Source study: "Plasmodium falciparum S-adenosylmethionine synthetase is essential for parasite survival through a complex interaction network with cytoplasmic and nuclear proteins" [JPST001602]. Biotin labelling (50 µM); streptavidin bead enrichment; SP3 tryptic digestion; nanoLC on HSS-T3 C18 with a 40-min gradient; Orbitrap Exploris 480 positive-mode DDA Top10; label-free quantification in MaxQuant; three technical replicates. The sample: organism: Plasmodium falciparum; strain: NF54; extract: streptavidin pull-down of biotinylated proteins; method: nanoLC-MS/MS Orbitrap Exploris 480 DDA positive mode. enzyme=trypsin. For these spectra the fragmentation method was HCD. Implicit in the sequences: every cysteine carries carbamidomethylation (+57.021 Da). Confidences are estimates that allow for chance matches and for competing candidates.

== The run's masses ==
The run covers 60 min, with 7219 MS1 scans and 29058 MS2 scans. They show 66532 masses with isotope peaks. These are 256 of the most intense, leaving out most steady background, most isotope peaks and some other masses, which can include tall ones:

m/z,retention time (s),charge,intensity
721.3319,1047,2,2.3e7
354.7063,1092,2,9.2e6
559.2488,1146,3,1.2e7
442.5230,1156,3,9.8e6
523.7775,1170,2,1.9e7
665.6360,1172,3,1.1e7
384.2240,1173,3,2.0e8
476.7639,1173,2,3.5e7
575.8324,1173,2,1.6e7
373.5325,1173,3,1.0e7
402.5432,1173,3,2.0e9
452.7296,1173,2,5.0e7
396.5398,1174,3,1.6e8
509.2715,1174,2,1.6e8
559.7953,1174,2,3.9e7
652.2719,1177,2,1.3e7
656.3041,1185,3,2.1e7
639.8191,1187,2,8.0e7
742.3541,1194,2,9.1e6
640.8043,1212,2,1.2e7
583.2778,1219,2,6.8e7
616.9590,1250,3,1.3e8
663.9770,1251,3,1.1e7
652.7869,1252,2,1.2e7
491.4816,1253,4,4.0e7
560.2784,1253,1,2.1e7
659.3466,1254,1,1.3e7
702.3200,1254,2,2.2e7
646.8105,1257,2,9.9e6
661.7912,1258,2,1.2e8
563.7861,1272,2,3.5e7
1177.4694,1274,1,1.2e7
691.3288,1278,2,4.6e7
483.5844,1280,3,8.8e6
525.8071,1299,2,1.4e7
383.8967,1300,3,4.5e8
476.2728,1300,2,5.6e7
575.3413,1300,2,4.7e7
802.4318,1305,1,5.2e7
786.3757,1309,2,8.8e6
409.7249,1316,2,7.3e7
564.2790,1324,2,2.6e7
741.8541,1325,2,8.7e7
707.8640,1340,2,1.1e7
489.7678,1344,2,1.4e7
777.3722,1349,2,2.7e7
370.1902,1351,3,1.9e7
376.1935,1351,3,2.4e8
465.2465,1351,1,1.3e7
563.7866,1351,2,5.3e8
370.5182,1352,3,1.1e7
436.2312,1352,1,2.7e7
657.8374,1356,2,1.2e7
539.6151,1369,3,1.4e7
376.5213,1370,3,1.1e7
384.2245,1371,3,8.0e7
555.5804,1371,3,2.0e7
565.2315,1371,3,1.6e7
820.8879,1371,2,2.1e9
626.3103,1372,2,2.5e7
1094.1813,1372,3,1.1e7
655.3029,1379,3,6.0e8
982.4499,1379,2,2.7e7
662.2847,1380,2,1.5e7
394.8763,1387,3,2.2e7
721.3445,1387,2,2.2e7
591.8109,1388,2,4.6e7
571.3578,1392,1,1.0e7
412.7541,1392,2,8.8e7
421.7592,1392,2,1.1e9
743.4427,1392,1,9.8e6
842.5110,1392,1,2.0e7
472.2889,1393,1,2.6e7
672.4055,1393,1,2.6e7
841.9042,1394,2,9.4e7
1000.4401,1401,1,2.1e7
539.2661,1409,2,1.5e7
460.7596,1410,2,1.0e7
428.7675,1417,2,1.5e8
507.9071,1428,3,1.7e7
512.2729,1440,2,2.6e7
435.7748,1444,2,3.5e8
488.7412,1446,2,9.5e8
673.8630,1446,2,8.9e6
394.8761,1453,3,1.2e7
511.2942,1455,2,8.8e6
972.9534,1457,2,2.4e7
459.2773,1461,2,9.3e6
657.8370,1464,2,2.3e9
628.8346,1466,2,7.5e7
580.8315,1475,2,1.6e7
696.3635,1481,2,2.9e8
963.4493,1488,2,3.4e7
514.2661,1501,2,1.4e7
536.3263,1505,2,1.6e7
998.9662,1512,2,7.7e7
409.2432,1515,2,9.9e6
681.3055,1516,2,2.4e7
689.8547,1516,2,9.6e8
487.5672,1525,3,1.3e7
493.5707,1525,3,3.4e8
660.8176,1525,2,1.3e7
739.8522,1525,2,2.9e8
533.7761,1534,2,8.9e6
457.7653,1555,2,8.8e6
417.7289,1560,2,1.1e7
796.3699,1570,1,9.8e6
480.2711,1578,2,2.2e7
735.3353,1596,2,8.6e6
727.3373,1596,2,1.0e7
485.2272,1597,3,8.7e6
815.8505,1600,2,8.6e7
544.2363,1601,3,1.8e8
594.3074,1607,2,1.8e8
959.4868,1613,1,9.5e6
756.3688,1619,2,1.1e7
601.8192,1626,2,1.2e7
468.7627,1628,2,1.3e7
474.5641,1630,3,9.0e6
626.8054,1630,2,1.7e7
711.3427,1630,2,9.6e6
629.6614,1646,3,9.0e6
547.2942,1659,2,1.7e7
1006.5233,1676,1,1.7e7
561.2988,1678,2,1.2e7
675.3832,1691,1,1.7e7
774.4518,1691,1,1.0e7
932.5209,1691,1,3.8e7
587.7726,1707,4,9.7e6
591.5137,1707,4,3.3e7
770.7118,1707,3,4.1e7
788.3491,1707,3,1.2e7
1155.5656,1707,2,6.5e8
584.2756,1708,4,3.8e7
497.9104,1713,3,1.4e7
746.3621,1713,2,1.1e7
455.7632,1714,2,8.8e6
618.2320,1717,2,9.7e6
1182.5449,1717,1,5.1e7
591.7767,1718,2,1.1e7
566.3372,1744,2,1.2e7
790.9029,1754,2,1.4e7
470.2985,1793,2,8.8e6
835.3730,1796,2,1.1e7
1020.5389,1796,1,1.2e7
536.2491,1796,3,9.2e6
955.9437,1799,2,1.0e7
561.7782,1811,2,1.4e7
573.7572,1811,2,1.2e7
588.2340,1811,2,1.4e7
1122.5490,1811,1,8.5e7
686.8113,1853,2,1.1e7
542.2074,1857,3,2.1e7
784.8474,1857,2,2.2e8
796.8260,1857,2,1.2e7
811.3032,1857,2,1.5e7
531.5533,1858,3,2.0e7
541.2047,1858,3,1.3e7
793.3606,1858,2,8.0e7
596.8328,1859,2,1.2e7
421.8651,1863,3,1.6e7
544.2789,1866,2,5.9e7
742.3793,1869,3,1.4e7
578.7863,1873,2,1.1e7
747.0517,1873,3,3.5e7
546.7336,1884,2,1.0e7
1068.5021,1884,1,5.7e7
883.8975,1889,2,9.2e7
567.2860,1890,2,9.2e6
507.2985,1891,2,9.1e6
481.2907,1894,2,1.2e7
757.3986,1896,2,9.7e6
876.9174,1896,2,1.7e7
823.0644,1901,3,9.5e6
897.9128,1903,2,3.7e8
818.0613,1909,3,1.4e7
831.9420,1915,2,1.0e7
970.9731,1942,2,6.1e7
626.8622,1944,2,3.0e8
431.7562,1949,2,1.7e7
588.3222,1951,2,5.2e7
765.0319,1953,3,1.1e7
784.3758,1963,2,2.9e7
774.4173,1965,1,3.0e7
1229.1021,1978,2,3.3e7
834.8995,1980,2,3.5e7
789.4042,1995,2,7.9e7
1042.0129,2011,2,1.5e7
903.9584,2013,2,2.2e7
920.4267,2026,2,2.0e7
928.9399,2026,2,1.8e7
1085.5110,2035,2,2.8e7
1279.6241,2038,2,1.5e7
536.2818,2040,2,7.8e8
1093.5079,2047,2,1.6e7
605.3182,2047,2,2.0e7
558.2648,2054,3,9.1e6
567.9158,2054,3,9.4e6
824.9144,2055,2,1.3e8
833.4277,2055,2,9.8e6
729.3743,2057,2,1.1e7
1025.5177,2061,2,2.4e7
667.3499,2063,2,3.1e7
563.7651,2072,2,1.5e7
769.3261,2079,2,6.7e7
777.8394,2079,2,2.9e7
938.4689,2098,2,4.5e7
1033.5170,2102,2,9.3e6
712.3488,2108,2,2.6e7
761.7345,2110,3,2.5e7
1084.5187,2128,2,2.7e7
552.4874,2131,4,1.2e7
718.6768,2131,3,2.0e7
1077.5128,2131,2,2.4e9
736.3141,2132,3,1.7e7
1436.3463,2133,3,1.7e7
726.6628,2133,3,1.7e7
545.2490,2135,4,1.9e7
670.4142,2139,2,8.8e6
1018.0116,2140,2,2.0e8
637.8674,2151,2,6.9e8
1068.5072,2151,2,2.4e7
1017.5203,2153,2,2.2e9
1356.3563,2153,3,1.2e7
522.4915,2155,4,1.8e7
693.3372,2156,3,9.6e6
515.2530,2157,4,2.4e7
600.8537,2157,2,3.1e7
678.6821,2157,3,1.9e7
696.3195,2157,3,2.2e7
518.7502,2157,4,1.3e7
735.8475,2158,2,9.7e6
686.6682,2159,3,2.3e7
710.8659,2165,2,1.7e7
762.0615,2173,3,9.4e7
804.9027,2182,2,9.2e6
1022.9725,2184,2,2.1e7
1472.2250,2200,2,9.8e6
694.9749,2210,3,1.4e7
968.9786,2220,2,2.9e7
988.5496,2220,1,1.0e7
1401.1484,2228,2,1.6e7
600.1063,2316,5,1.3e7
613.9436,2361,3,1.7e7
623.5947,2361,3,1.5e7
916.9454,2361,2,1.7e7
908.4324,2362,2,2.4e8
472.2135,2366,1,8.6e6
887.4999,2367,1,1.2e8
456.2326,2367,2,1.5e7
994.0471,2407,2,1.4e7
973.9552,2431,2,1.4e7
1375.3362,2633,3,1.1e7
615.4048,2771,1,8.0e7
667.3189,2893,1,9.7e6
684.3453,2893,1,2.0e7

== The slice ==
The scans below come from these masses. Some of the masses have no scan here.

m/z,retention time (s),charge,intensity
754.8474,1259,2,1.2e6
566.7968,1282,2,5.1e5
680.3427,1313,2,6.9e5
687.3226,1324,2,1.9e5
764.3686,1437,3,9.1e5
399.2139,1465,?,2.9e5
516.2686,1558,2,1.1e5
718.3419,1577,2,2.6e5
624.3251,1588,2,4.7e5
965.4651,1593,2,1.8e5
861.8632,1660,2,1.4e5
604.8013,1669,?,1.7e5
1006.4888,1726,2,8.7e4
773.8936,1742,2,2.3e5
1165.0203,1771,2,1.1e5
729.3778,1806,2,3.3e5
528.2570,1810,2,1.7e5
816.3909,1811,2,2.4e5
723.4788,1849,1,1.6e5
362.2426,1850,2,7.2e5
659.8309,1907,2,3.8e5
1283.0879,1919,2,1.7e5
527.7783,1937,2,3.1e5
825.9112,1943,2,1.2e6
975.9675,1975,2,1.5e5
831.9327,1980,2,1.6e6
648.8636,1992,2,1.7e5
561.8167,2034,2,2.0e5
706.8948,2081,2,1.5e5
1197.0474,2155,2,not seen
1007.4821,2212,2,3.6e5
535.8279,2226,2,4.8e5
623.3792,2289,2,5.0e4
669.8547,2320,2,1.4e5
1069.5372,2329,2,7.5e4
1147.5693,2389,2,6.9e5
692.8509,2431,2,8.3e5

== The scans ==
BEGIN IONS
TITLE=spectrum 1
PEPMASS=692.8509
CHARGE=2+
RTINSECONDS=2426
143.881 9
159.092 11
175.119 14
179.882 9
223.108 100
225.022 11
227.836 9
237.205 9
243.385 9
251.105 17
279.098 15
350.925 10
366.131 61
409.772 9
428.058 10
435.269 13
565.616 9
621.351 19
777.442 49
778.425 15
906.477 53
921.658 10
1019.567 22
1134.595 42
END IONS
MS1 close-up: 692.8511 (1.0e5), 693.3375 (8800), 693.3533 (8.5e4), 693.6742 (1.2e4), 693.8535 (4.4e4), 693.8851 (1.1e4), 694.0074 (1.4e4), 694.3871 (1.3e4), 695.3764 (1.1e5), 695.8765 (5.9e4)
Fragment annotation: {"y1 +R": 175.119, "y3 +LF": 435.269, "y4 +W": 621.351, "y6 +GV": 777.442, "y7 +E": 906.477, "y8 +I": 1019.567, "y9 +D": 1134.595, "b2 +SY": 251.105, "b3 +D": 366.131, "a2": 223.108, "int. YD": 279.098, "W immonium": 159.092}
Peptide: SYDIEGVWLFR
Estimated confidence: secure, 99%

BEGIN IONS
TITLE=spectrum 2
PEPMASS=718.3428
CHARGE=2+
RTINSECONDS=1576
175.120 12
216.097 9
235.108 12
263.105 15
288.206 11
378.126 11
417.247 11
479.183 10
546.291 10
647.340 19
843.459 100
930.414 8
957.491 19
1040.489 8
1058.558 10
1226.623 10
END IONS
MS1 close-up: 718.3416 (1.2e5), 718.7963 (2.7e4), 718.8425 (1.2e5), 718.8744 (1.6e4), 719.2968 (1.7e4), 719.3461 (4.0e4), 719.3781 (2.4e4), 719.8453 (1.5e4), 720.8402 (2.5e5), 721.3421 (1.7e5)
Fragment annotation: {"y1 +R": 175.120, "y2 +I": 288.206, "y3 +E": 417.247, "y4 +E": 546.291, "y5 +T": 647.340, "y7 +PV": 843.459, "y8 +N": 957.491, "y9 +T": 1058.558, "b2 +FD": 263.105, "b3 +D": 378.126, "b4 +T": 479.183, "a2": 235.108, "int. TN": 216.097}
Peptide: FDDTNPVTEEIR
Estimated confidence: secure, 99%

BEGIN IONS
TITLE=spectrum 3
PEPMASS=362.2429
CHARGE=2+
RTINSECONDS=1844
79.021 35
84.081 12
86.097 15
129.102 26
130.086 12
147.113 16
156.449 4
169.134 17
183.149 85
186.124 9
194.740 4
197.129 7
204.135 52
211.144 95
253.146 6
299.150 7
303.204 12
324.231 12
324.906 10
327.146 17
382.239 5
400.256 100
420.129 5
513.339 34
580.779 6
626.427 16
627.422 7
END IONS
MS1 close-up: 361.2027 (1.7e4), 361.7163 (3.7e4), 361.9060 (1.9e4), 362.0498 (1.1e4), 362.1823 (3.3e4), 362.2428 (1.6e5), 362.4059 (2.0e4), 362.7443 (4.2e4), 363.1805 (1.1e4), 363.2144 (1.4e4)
Fragment annotation: {"y1 +K": 147.113, "y2 +G": 204.135, "y3 +V": 303.204, "y4 +P": 400.256, "y5 +I": 513.339, "y6 +L": 626.427, "b2 +PL": 211.144, "b3 +I": 324.231, "y1-H2O": 129.102, "y1-NH3": 130.086, "y2-H2O": 186.124, "a2": 183.149, "int. PV-CO": 169.134, "int. PV": 197.129, "K-NH3 immonium": 84.081, "L/I immonium": 86.097}
Peptide: PLIPVGK
Estimated confidence: secure, 99%

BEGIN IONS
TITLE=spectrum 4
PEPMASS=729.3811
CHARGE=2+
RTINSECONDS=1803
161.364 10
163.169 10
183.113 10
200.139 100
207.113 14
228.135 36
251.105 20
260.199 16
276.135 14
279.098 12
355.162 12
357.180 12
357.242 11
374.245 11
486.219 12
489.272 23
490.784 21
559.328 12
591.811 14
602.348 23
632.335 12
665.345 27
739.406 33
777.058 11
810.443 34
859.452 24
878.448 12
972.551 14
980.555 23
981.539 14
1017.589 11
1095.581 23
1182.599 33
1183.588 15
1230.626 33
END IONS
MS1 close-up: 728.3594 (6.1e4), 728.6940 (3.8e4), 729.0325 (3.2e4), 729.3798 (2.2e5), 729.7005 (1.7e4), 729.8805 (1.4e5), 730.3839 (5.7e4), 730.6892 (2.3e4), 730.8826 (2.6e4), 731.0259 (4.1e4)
Fragment annotation: {"y5": 632.335, "y7 +NL": 859.452, "y8 +L": 972.551, "y10 +EE": 1230.626, "b2 +NI": 228.135, "b3 +E": 357.180, "b4 +E": 486.219, "b10": 1183.588, "a2": 200.139}
Peptide: NIEELNLDEIQK
Estimated confidence: secure, 99%

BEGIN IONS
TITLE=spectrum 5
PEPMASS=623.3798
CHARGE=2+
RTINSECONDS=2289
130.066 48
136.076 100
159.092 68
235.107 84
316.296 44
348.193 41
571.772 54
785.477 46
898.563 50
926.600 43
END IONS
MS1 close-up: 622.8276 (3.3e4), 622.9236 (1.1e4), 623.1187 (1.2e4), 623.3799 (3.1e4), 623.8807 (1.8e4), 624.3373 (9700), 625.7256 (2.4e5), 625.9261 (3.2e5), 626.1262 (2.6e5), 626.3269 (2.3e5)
Fragment annotation: {"y7": 785.477, "y8 +L": 898.563, "b2 +YA": 235.107, "b3 +I": 348.193, "Y immonium": 136.076}
Peptide: YAILTLDPIVK
Estimated confidence: probable, 90%

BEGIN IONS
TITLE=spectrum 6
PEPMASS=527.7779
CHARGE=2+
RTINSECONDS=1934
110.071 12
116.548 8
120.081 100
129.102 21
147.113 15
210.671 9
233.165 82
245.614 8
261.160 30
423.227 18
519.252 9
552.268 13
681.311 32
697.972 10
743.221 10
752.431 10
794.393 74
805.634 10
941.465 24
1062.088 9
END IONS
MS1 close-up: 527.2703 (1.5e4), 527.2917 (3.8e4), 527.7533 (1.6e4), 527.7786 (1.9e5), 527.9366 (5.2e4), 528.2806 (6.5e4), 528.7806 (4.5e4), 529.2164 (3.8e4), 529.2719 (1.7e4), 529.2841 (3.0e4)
Fragment annotation: {"y1 +K": 147.113, "y3 +FE": 423.227, "y4 +E": 552.268, "y5 +E": 681.311, "y6 +I": 794.393, "y7 +F": 941.465, "b2 +LF": 261.160, "y1-H2O": 129.102, "a2": 233.165, "F immonium": 120.081}
Peptide: LFIEEFEK
Estimated confidence: secure, 99%

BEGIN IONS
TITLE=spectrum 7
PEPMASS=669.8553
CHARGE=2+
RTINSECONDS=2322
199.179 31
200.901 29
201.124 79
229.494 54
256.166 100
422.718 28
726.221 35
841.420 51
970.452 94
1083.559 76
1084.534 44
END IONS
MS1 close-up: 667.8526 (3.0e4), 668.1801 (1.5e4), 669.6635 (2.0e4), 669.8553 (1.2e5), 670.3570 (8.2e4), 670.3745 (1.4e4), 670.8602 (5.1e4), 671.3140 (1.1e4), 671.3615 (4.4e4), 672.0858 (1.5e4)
Fragment annotation: {"y7": 841.420, "y8 +E": 970.452, "y9 +I": 1083.559, "b3 +AAI": 256.166}
Peptide: AAIIEMAESYLK
Estimated confidence: favoured, 80%

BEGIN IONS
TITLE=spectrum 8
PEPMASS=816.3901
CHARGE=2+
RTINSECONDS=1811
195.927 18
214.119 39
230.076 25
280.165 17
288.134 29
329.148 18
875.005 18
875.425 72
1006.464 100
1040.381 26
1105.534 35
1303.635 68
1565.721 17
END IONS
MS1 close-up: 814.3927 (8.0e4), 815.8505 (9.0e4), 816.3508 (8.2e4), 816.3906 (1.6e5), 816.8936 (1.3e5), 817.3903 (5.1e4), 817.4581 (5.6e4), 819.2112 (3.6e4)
Fragment annotation: {"y7": 875.425, "y8 +M": 1006.464, "y9 +V": 1105.534, "y11 +PT": 1303.635, "b2 +VN": 214.119, "b3 +D": 329.148, "int. ND": 230.076}
Peptide: VNDPTVMGWNEEIK
Estimated confidence: probable, 90%

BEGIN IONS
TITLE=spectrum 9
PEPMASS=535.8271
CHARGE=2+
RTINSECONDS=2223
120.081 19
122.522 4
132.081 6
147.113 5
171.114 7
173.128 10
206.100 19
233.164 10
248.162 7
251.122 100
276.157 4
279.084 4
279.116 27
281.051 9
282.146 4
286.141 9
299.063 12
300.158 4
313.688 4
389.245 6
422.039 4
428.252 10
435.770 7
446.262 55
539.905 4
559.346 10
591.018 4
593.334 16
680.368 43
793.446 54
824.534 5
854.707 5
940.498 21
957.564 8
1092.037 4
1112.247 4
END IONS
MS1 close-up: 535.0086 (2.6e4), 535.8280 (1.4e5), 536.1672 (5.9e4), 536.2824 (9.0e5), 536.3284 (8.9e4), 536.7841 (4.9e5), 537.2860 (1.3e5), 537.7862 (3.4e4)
Fragment annotation: {"y1 +K": 147.113, "y2 +E": 276.157, "y3 +I": 389.245, "y5 +GI": 559.346, "y9": 957.564, "b2 +IG": 171.114, "b3 +D": 286.141}
Peptide: IGDLLGIIEK
Estimated confidence: probable, 90%

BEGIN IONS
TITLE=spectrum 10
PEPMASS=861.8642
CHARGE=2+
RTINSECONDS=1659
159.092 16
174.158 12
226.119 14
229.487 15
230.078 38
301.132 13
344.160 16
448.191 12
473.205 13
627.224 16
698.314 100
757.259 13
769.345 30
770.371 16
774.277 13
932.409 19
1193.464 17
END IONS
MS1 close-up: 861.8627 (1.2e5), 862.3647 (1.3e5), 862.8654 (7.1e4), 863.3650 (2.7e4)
Fragment annotation: {"y3 +HST": 344.160, "y4 +E": 473.205, "y6 +PQ": 698.314, "y7 +A": 769.345, "y8 +Y": 932.409, "b2 +ND": 230.078, "b5-NH3": 627.224, "b6-NH3": 774.277, "int. PQ": 226.119, "int. NW": 301.132, "W immonium": 159.092}
Peptide: NDNWNFYAPQEHST
Estimated confidence: probable, 90%

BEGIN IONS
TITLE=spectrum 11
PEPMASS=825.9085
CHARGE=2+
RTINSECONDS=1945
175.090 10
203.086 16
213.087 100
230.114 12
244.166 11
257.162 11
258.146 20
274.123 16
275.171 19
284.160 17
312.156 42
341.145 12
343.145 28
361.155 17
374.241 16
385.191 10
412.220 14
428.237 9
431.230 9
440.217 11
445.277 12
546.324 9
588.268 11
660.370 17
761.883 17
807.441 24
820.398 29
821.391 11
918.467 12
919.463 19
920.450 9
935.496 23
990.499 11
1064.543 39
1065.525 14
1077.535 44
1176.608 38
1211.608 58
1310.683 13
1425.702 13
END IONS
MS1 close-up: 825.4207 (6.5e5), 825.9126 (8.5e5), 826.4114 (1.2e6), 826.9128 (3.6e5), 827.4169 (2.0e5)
Fragment annotation: {"y2 +PK": 244.166, "y7": 820.398, "y8 +V": 919.463, "y9 +A": 990.499, "y10 +S": 1077.535, "y11 +V": 1176.608, "b2 +MA": 203.086, "b3 +A": 274.123, "b4 +S": 361.155, "b4-H2O": 343.145, "a2": 175.090, "int. AAS": 230.114, "int. VSA": 258.146}
Peptide: MAASIVSAVSNFNNPK picked at isotope +1
Estimated confidence: uncertain, 50%

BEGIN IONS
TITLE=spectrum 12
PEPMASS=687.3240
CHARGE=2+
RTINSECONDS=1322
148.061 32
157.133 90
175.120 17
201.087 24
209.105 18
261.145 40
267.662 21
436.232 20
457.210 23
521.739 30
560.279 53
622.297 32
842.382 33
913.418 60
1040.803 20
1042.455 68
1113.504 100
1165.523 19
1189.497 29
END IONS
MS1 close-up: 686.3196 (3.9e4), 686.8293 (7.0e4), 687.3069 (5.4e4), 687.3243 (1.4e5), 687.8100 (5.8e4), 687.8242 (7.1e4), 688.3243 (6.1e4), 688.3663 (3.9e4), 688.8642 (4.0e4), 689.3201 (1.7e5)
Fragment annotation: nothing assigned
Peptide: unknown

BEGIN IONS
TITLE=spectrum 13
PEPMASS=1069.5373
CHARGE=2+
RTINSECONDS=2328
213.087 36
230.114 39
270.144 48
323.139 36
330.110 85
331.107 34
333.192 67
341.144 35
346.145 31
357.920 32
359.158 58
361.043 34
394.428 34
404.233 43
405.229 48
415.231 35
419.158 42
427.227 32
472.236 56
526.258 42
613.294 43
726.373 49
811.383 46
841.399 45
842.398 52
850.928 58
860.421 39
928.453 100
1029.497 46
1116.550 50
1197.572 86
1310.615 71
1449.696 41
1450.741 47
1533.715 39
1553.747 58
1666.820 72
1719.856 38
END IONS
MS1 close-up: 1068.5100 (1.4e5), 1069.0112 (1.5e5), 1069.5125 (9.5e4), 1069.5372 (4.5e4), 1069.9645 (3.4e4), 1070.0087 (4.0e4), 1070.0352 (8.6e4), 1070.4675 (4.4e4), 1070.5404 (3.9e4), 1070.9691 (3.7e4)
Fragment annotation: {"y4": 526.258, "y5 +S": 613.294, "y6 +L": 726.373, "y7 +D": 841.399, "y10 +ENI": 1197.572, "y13 +NEL": 1553.747, "y14 +L": 1666.820, "b2 +QT": 230.114, "b3 +E": 359.158, "b4 +I": 472.236, "b2-NH3": 213.087, "b3-H2O": 341.144, "b7-NH3": 811.383}
Peptide: QTEILNELENIDLSSYEK
Estimated confidence: secure, 99%

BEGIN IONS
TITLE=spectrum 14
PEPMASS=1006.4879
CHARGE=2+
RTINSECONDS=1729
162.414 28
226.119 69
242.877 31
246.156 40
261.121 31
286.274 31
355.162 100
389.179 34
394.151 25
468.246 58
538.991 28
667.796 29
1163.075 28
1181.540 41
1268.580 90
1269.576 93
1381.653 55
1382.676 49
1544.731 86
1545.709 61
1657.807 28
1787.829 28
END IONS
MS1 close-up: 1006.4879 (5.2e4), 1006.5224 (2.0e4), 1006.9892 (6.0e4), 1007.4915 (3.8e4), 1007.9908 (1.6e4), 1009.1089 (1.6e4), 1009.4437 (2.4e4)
Fragment annotation: {"y10": 1181.540, "y11 +S": 1268.580, "y12 +I": 1381.653, "y13 +Y": 1544.731, "y14 +I": 1657.807, "b2 +PQ": 226.119, "b3 +E": 355.162, "b4 +I": 468.246, "y11 isotope": 1269.576}
Peptide: PQEIYISYDNETGEVVR
Estimated confidence: probable, 90%

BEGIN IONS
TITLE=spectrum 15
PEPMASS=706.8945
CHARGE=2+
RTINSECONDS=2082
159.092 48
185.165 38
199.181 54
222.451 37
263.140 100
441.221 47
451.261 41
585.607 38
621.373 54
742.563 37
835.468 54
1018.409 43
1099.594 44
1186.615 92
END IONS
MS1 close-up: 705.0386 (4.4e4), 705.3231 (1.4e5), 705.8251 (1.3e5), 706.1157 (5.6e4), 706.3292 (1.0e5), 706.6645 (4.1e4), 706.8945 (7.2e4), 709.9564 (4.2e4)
Fragment annotation: {"y3 +IYR": 451.261, "y5 +GI": 621.373, "y7 +VD": 835.468, "y9 +TY": 1099.594, "y10 +S": 1186.615, "a2": 199.181, "int. YV": 263.140}
Peptide: ILSTYVDGIIYR
Estimated confidence: probable, 90%

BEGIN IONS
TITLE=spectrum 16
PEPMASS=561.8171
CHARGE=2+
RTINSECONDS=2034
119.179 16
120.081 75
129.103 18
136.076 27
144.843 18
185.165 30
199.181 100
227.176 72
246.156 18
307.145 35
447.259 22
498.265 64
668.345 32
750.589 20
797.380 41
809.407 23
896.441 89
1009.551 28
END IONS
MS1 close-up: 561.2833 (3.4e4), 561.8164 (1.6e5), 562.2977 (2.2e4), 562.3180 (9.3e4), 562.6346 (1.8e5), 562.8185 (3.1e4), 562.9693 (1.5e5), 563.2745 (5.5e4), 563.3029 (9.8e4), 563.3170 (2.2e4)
Fragment annotation: {"y2 +CK": 307.145, "y5 +TFL": 668.345, "y6 +E": 797.380, "y7 +V": 896.441, "y8 +L": 1009.551, "b2 +IL": 227.176, "y1-H2O": 129.103, "a2": 199.181, "F immonium": 120.081}
Peptide: ILVETFLCK
Estimated confidence: secure, 99%

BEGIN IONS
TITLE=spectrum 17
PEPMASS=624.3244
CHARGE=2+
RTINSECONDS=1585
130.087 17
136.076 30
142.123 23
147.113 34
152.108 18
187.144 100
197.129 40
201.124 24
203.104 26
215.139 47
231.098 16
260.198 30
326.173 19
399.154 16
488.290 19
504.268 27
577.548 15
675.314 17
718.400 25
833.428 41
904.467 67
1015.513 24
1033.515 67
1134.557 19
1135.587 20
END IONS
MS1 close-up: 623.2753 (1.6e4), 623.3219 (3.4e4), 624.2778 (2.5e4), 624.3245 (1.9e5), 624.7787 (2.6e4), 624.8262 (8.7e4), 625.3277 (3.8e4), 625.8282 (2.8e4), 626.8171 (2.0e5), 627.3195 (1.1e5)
Fragment annotation: {"y1 +K": 147.113, "y2 +L": 260.198, "y4 +ED": 504.268, "y6 +TL": 718.400, "y7 +D": 833.428, "y8 +A": 904.467, "y9 +E": 1033.515, "y10 +T": 1134.557, "b2 +LT": 215.139, "y1-NH3": 130.087, "b2-H2O": 197.129, "b3-H2O": 326.173, "a2": 187.144, "int. TE-CO": 203.104, "int. TE": 231.098}
Peptide: LTEADTLEDLK
Estimated confidence: secure, 99%

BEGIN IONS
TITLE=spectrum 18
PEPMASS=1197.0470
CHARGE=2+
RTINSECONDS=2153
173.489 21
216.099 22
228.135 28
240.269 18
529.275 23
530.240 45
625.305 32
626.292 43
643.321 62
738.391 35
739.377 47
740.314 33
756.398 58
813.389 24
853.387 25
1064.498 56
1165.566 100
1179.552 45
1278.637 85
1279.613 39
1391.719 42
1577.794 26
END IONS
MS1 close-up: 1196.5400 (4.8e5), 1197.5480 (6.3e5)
Fragment annotation: nothing assigned
Peptide: unassigned

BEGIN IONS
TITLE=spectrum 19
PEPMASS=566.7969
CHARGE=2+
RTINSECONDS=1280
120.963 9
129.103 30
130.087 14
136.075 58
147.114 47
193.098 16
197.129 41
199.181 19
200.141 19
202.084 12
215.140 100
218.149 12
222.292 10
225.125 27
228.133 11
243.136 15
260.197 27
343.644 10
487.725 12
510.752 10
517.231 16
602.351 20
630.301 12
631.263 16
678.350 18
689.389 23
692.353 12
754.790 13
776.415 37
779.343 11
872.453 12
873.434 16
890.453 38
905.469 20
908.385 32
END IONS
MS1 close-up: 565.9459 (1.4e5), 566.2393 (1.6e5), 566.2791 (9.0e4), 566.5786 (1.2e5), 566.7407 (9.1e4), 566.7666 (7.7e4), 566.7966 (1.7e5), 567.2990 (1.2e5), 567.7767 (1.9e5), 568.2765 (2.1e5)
Fragment annotation: {"y1 +K": 147.114, "y2 +I": 260.197, "y5 +DNI": 602.351, "y6 +S": 689.389, "y7 +S": 776.415, "y8 +N": 890.453, "b2 +EL": 243.136, "y1-H2O": 129.103, "y1-NH3": 130.087, "y8-H2O": 872.453, "y8-NH3": 873.434, "b2-H2O": 225.125, "a2": 215.140, "int. LN-CO": 200.141, "int. NS": 202.084, "int. LN": 228.133}
Peptide: ELNSSDNIIK
Estimated confidence: secure, 99%

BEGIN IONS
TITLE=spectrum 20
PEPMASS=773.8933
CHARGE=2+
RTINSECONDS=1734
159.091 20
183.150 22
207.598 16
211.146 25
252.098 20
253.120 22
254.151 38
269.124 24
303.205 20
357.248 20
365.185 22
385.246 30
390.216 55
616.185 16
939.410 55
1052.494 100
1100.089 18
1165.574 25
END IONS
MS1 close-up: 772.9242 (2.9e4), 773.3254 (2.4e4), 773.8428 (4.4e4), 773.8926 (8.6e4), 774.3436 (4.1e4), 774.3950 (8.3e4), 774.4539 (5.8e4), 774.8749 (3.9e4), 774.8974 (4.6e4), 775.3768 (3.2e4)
Fragment annotation: {"y3 +GVK": 303.205, "y8": 939.410, "y9 +I": 1052.494, "y10 +I": 1165.574, "b3 +NGP": 269.124, "b3-NH3": 252.098, "b4-NH3": 365.185, "int. PL-CO": 183.150, "int. PL": 211.146}
Peptide: NGPLIIYENDN[Deamidated]GVK
Estimated confidence: probable, 85%
Alternatives: NGPLIIYEN[Deamidated]DNGVK [outside chance, 5%]
Positional isomers that this scan does not fully resolve.

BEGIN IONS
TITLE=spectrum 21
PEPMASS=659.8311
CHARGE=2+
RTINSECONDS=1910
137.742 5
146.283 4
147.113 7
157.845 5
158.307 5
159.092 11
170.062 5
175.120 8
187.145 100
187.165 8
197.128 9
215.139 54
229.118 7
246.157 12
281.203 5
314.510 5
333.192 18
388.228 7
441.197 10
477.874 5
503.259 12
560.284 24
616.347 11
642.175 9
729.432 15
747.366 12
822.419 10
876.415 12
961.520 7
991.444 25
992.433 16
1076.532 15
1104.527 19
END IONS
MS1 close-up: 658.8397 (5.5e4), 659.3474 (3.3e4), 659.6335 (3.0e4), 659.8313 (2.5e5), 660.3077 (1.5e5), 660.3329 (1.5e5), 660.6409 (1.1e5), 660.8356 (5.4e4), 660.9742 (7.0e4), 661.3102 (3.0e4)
Fragment annotation: nothing assigned
Peptide: unknown

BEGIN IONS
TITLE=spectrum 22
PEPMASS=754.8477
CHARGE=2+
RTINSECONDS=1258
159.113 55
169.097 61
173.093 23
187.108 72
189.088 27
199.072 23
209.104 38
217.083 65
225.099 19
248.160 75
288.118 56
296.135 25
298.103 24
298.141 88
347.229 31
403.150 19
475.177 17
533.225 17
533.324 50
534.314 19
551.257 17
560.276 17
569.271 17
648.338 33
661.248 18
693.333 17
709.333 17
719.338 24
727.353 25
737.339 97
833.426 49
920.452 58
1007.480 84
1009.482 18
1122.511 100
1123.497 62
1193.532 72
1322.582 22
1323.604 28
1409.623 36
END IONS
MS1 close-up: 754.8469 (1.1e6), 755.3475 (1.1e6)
Fragment annotation: {"y2 +TK": 248.160, "y3 +V": 347.229, "y5 +DW": 648.338, "y7 +NA": 833.426, "y8 +S": 920.452, "y9 +S": 1007.480, "y10 +D": 1122.511, "y11 +A": 1193.532, "y12 +E": 1322.582, "y13 +S": 1409.623, "b2 +VS": 187.108, "b2-H2O": 169.097, "b3-H2O": 298.141, "a2": 159.113, "int. SE-CO": 189.088, "int. SE-H2O": 199.072, "int. SE": 217.083, "int. SEA": 288.118, "int. SEAD": 403.150}
Peptide: VSEADSSNADWVTK
Estimated confidence: secure, 99%

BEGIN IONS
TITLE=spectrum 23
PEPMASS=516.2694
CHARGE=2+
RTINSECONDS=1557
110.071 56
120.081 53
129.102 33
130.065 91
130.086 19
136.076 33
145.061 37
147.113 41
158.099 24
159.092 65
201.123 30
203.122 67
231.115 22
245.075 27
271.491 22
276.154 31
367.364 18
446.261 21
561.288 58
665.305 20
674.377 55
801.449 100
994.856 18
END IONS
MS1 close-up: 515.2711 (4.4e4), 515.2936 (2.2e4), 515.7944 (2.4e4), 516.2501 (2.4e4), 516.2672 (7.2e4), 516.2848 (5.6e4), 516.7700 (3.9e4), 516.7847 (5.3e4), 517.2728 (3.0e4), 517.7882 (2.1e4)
Fragment annotation: {"y1 +K": 147.113, "y2 +E": 276.154, "y4 +GI": 446.261, "y5 +D": 561.288, "y6 +I": 674.377, "b2 +ED": 245.075, "y1-H2O": 129.102, "y1-NH3": 130.086}
Peptide: EDIIDGIEK
Estimated confidence: secure, 99%

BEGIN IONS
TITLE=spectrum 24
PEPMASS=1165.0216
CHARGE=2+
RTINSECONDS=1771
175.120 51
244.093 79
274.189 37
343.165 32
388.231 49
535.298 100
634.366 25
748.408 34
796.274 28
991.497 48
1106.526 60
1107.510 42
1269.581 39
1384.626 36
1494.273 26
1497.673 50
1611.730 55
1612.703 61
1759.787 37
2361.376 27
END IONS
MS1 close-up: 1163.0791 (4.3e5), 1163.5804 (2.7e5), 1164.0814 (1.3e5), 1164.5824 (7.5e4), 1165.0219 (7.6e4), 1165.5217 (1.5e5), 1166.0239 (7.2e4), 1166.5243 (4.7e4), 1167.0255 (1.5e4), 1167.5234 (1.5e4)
Fragment annotation: {"y1 +R": 175.120, "y2 +V": 274.189, "y3 +N": 388.231, "y4 +F": 535.298, "y5 +V": 634.366, "y6 +N": 748.408, "y8 +QD": 991.497, "y9 +D": 1106.526, "y10 +Y": 1269.581, "y12 +NN": 1497.673, "y13 +N": 1611.730, "y18++": 1107.510, "b2 +DQ": 244.093, "b3 +V": 343.165}
Peptide: DQVNNFNNNYDQDNVFNVR
Estimated confidence: secure, 99%

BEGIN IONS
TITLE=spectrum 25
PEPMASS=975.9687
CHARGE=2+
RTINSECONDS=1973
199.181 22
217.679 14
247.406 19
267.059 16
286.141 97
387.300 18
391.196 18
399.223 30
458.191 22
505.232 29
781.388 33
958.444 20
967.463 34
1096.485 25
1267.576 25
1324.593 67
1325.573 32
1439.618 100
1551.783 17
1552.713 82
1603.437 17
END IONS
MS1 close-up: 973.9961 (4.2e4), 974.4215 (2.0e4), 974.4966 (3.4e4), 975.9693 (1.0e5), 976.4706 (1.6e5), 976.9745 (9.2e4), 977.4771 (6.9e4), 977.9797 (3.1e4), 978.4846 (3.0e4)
Fragment annotation: {"y3 +SER": 391.196, "y4 +N": 505.232, "y6 +YI": 781.388, "y7 +W": 967.463, "y8 +E": 1096.485, "y10 +GN": 1267.576, "y11 +G": 1324.593, "y12 +D": 1439.618, "y13 +I": 1552.713, "b3 +GDI": 286.141, "b4 +I": 399.223}
Peptide: GDIIIDGGNEWYINSER
Estimated confidence: secure, 99%

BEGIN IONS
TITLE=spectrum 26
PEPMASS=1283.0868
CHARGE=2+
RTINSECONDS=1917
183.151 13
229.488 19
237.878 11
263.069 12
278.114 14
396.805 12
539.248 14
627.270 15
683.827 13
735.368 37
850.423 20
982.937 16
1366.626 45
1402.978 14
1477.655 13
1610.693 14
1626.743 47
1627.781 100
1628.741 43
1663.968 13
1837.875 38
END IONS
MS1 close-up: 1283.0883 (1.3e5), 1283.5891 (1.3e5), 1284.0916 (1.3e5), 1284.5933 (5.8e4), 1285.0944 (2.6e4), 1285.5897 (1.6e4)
Fragment annotation: {"y4": 539.248, "y6 +PV": 735.368, "y11": 1366.626, "y11++": 683.827, "y13 +PY": 1626.743, "b2 +YN": 278.114}
Peptide: YNSNYSPIPYPEQYNPVDYNK
Estimated confidence: probable, 90%

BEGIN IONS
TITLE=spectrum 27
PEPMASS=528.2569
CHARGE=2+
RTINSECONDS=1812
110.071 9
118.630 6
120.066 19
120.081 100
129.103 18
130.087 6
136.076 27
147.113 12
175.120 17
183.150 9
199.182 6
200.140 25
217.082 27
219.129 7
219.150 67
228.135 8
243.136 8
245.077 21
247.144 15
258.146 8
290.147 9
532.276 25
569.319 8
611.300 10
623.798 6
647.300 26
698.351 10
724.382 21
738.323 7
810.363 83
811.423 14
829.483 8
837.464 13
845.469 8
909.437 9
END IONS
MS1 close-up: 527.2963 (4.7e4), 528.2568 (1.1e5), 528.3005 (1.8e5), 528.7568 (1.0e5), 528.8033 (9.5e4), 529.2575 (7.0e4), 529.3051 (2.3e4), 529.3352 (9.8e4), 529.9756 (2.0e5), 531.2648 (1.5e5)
Fragment annotation: {"y1 +K": 147.113, "y5": 698.351, "b2 +DE": 245.077, "y1-H2O": 129.103, "y1-NH3": 130.087, "y2-NH3": 258.146, "a2": 217.082, "F immonium": 120.081}
Peptide: DELEFFQK
Estimated confidence: secure, 98%

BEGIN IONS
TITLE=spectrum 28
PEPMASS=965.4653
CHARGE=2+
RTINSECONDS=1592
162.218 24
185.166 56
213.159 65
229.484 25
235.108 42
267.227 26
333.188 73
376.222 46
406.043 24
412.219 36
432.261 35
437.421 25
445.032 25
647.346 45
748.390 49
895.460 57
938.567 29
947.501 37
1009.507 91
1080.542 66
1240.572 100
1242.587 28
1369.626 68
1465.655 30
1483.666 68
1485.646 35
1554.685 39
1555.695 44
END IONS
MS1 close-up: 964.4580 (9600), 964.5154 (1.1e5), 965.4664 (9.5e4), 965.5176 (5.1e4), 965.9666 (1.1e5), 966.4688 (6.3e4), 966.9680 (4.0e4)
Fragment annotation: {"y3 +SAR": 333.188, "y4 +V": 432.261, "y6 +TN": 647.346, "y7 +T": 748.390, "y8 +F": 895.460, "y9 +N": 1009.507, "y10 +A": 1080.542, "y11 +C": 1240.572, "y12 +E": 1369.626, "y13 +N": 1483.666, "y14 +A": 1554.685, "b2 +LV": 213.159, "b3 +Y": 376.222, "y13-H2O": 1465.655, "a2": 185.166, "int. YA": 235.108, "y14 isotope": 1555.695}
Peptide: LVYANECANFTTNVSAR
Estimated confidence: secure, 99%

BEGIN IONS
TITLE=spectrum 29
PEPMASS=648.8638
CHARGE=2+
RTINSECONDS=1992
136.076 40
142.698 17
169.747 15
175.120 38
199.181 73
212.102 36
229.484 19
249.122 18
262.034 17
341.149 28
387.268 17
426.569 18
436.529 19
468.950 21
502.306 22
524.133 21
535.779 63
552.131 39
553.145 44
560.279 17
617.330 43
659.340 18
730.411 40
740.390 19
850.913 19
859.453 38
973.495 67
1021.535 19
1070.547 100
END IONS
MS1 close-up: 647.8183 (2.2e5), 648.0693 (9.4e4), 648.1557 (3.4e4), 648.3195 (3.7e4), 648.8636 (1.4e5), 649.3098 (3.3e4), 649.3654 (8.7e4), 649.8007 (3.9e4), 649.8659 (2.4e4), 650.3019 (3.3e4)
Fragment annotation: {"y1 +R": 175.120, "y3 +VL": 387.268, "y4 +D": 502.306, "y5 +D": 617.330, "y6 +I": 730.411, "y7 +E": 859.453, "y8 +N": 973.495, "y9 +P": 1070.547, "y9++": 535.779, "a2": 199.181, "int. PN": 212.102, "int. PNE": 341.149}
Peptide: IIPNEIDDVLR
Estimated confidence: secure, 99%

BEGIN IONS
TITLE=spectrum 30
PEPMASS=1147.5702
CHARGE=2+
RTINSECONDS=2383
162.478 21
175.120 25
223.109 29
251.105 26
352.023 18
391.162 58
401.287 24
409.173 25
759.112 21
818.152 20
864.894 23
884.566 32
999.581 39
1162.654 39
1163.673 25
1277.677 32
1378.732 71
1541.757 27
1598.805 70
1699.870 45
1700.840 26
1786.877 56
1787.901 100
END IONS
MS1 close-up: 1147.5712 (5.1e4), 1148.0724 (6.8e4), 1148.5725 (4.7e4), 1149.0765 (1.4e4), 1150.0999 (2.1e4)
Fragment annotation: {"y1 +R": 175.120, "y3 +IL": 401.287, "y7": 884.566, "y8 +D": 999.581, "y9 +Y": 1162.654, "y10 +D": 1277.677, "y11 +T": 1378.732, "y12 +Y": 1541.757, "y13 +G": 1598.805, "y14 +T": 1699.870, "y15 +S": 1786.877, "b2 +SY": 251.105, "b4 +GT": 409.173, "b4-H2O": 391.162, "a2": 223.109}
Peptide: SYGTVSTGYTDYDLEQIILR
Estimated confidence: secure, 99%

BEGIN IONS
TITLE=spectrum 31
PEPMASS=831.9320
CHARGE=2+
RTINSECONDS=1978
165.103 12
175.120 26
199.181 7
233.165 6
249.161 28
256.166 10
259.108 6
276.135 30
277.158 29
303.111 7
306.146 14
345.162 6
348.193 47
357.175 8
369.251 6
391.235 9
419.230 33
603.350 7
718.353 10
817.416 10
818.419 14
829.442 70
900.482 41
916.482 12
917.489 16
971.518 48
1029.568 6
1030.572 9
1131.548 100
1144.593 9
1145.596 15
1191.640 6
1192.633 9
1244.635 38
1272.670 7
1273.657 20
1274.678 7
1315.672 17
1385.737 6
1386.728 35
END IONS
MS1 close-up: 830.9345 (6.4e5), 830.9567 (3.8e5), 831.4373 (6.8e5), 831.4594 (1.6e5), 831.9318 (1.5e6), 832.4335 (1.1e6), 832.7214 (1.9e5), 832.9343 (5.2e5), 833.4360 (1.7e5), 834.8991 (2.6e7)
Fragment annotation: {"y1 +R": 175.120, "y5": 603.350, "y7 +PE": 829.442, "y8 +A": 900.482, "y9 +A": 971.518, "y10 +C": 1131.548, "y11 +I": 1244.635, "y12 +A": 1315.672, "b2 +LY": 277.158, "b3 +A": 348.193, "b4 +A": 419.230, "a2": 249.161, "a4": 391.235, "int. AAI": 256.166, "int. CAA": 303.111, "int. YAA": 306.146, "int. AIC": 345.162}
Peptide: LYAAICAAPETVLDR
Estimated confidence: secure, 99%

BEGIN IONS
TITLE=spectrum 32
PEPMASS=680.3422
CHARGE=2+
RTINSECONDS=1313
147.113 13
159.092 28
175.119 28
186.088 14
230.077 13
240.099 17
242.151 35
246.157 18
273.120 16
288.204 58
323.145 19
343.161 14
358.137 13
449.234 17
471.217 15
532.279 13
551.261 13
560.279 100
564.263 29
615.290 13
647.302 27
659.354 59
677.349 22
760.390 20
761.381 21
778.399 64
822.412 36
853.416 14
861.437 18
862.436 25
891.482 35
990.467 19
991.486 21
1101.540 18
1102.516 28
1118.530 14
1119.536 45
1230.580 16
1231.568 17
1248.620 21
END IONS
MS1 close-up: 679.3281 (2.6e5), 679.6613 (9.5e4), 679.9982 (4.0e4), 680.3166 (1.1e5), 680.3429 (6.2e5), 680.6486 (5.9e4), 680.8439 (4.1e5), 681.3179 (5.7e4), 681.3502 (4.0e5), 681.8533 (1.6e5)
Fragment annotation: {"y1 +R": 175.119, "y2 +I": 288.204, "y4 +ED": 532.279, "y5 +D": 647.302, "y6 +I": 760.390, "y7 +T": 861.437, "y8 +E": 990.467, "y9 +Q": 1118.530, "b2 +IQ": 242.151, "y9-NH3++": 551.261, "y10-NH3++": 615.290}
Peptide: IQQETIDEDIR
Estimated confidence: secure, 99%

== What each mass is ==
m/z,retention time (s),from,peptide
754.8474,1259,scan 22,VSEADSSNADWVTK
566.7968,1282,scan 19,ELNSSDNIIK
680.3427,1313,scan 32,IQQETIDEDIR
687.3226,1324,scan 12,no label
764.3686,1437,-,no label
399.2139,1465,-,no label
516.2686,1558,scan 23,EDIIDGIEK
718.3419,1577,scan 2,FDDTNPVTEEIR
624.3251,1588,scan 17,LTEADTLEDLK
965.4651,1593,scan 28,LVYANECANFTTNVSAR
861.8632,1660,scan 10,NDNWNFYAPQEHST
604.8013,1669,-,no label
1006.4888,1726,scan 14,PQEIYISYDNETGEVVR
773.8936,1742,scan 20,NGPLIIYENDN[Deamidated]GVK (site uncertain)
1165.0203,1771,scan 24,DQVNNFNNNYDQDNVFNVR
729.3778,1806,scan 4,NIEELNLDEIQK
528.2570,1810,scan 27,DELEFFQK
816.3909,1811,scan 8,VNDPTVMGWNEEIK
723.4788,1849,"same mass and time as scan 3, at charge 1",PLIPVGK
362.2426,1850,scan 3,PLIPVGK
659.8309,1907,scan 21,no label
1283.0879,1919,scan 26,YNSNYSPIPYPEQYNPVDYNK
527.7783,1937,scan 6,LFIEEFEK
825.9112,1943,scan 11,MAASIVSAVSNFNNPK picked at isotope +1 (uncertain)
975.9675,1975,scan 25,GDIIIDGGNEWYINSER
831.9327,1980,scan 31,LYAAICAAPETVLDR
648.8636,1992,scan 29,IIPNEIDDVLR
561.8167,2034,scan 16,ILVETFLCK
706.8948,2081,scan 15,ILSTYVDGIIYR
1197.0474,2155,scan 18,no label
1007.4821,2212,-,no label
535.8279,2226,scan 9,IGDLLGIIEK
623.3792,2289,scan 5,YAILTLDPIVK
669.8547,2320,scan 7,AAIIEMAESYLK (uncertain)
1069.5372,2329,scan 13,QTEILNELENIDLSSYEK
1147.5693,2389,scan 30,SYGTVSTGYTDYDLEQIILR
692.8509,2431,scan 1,SYDIEGVWLFR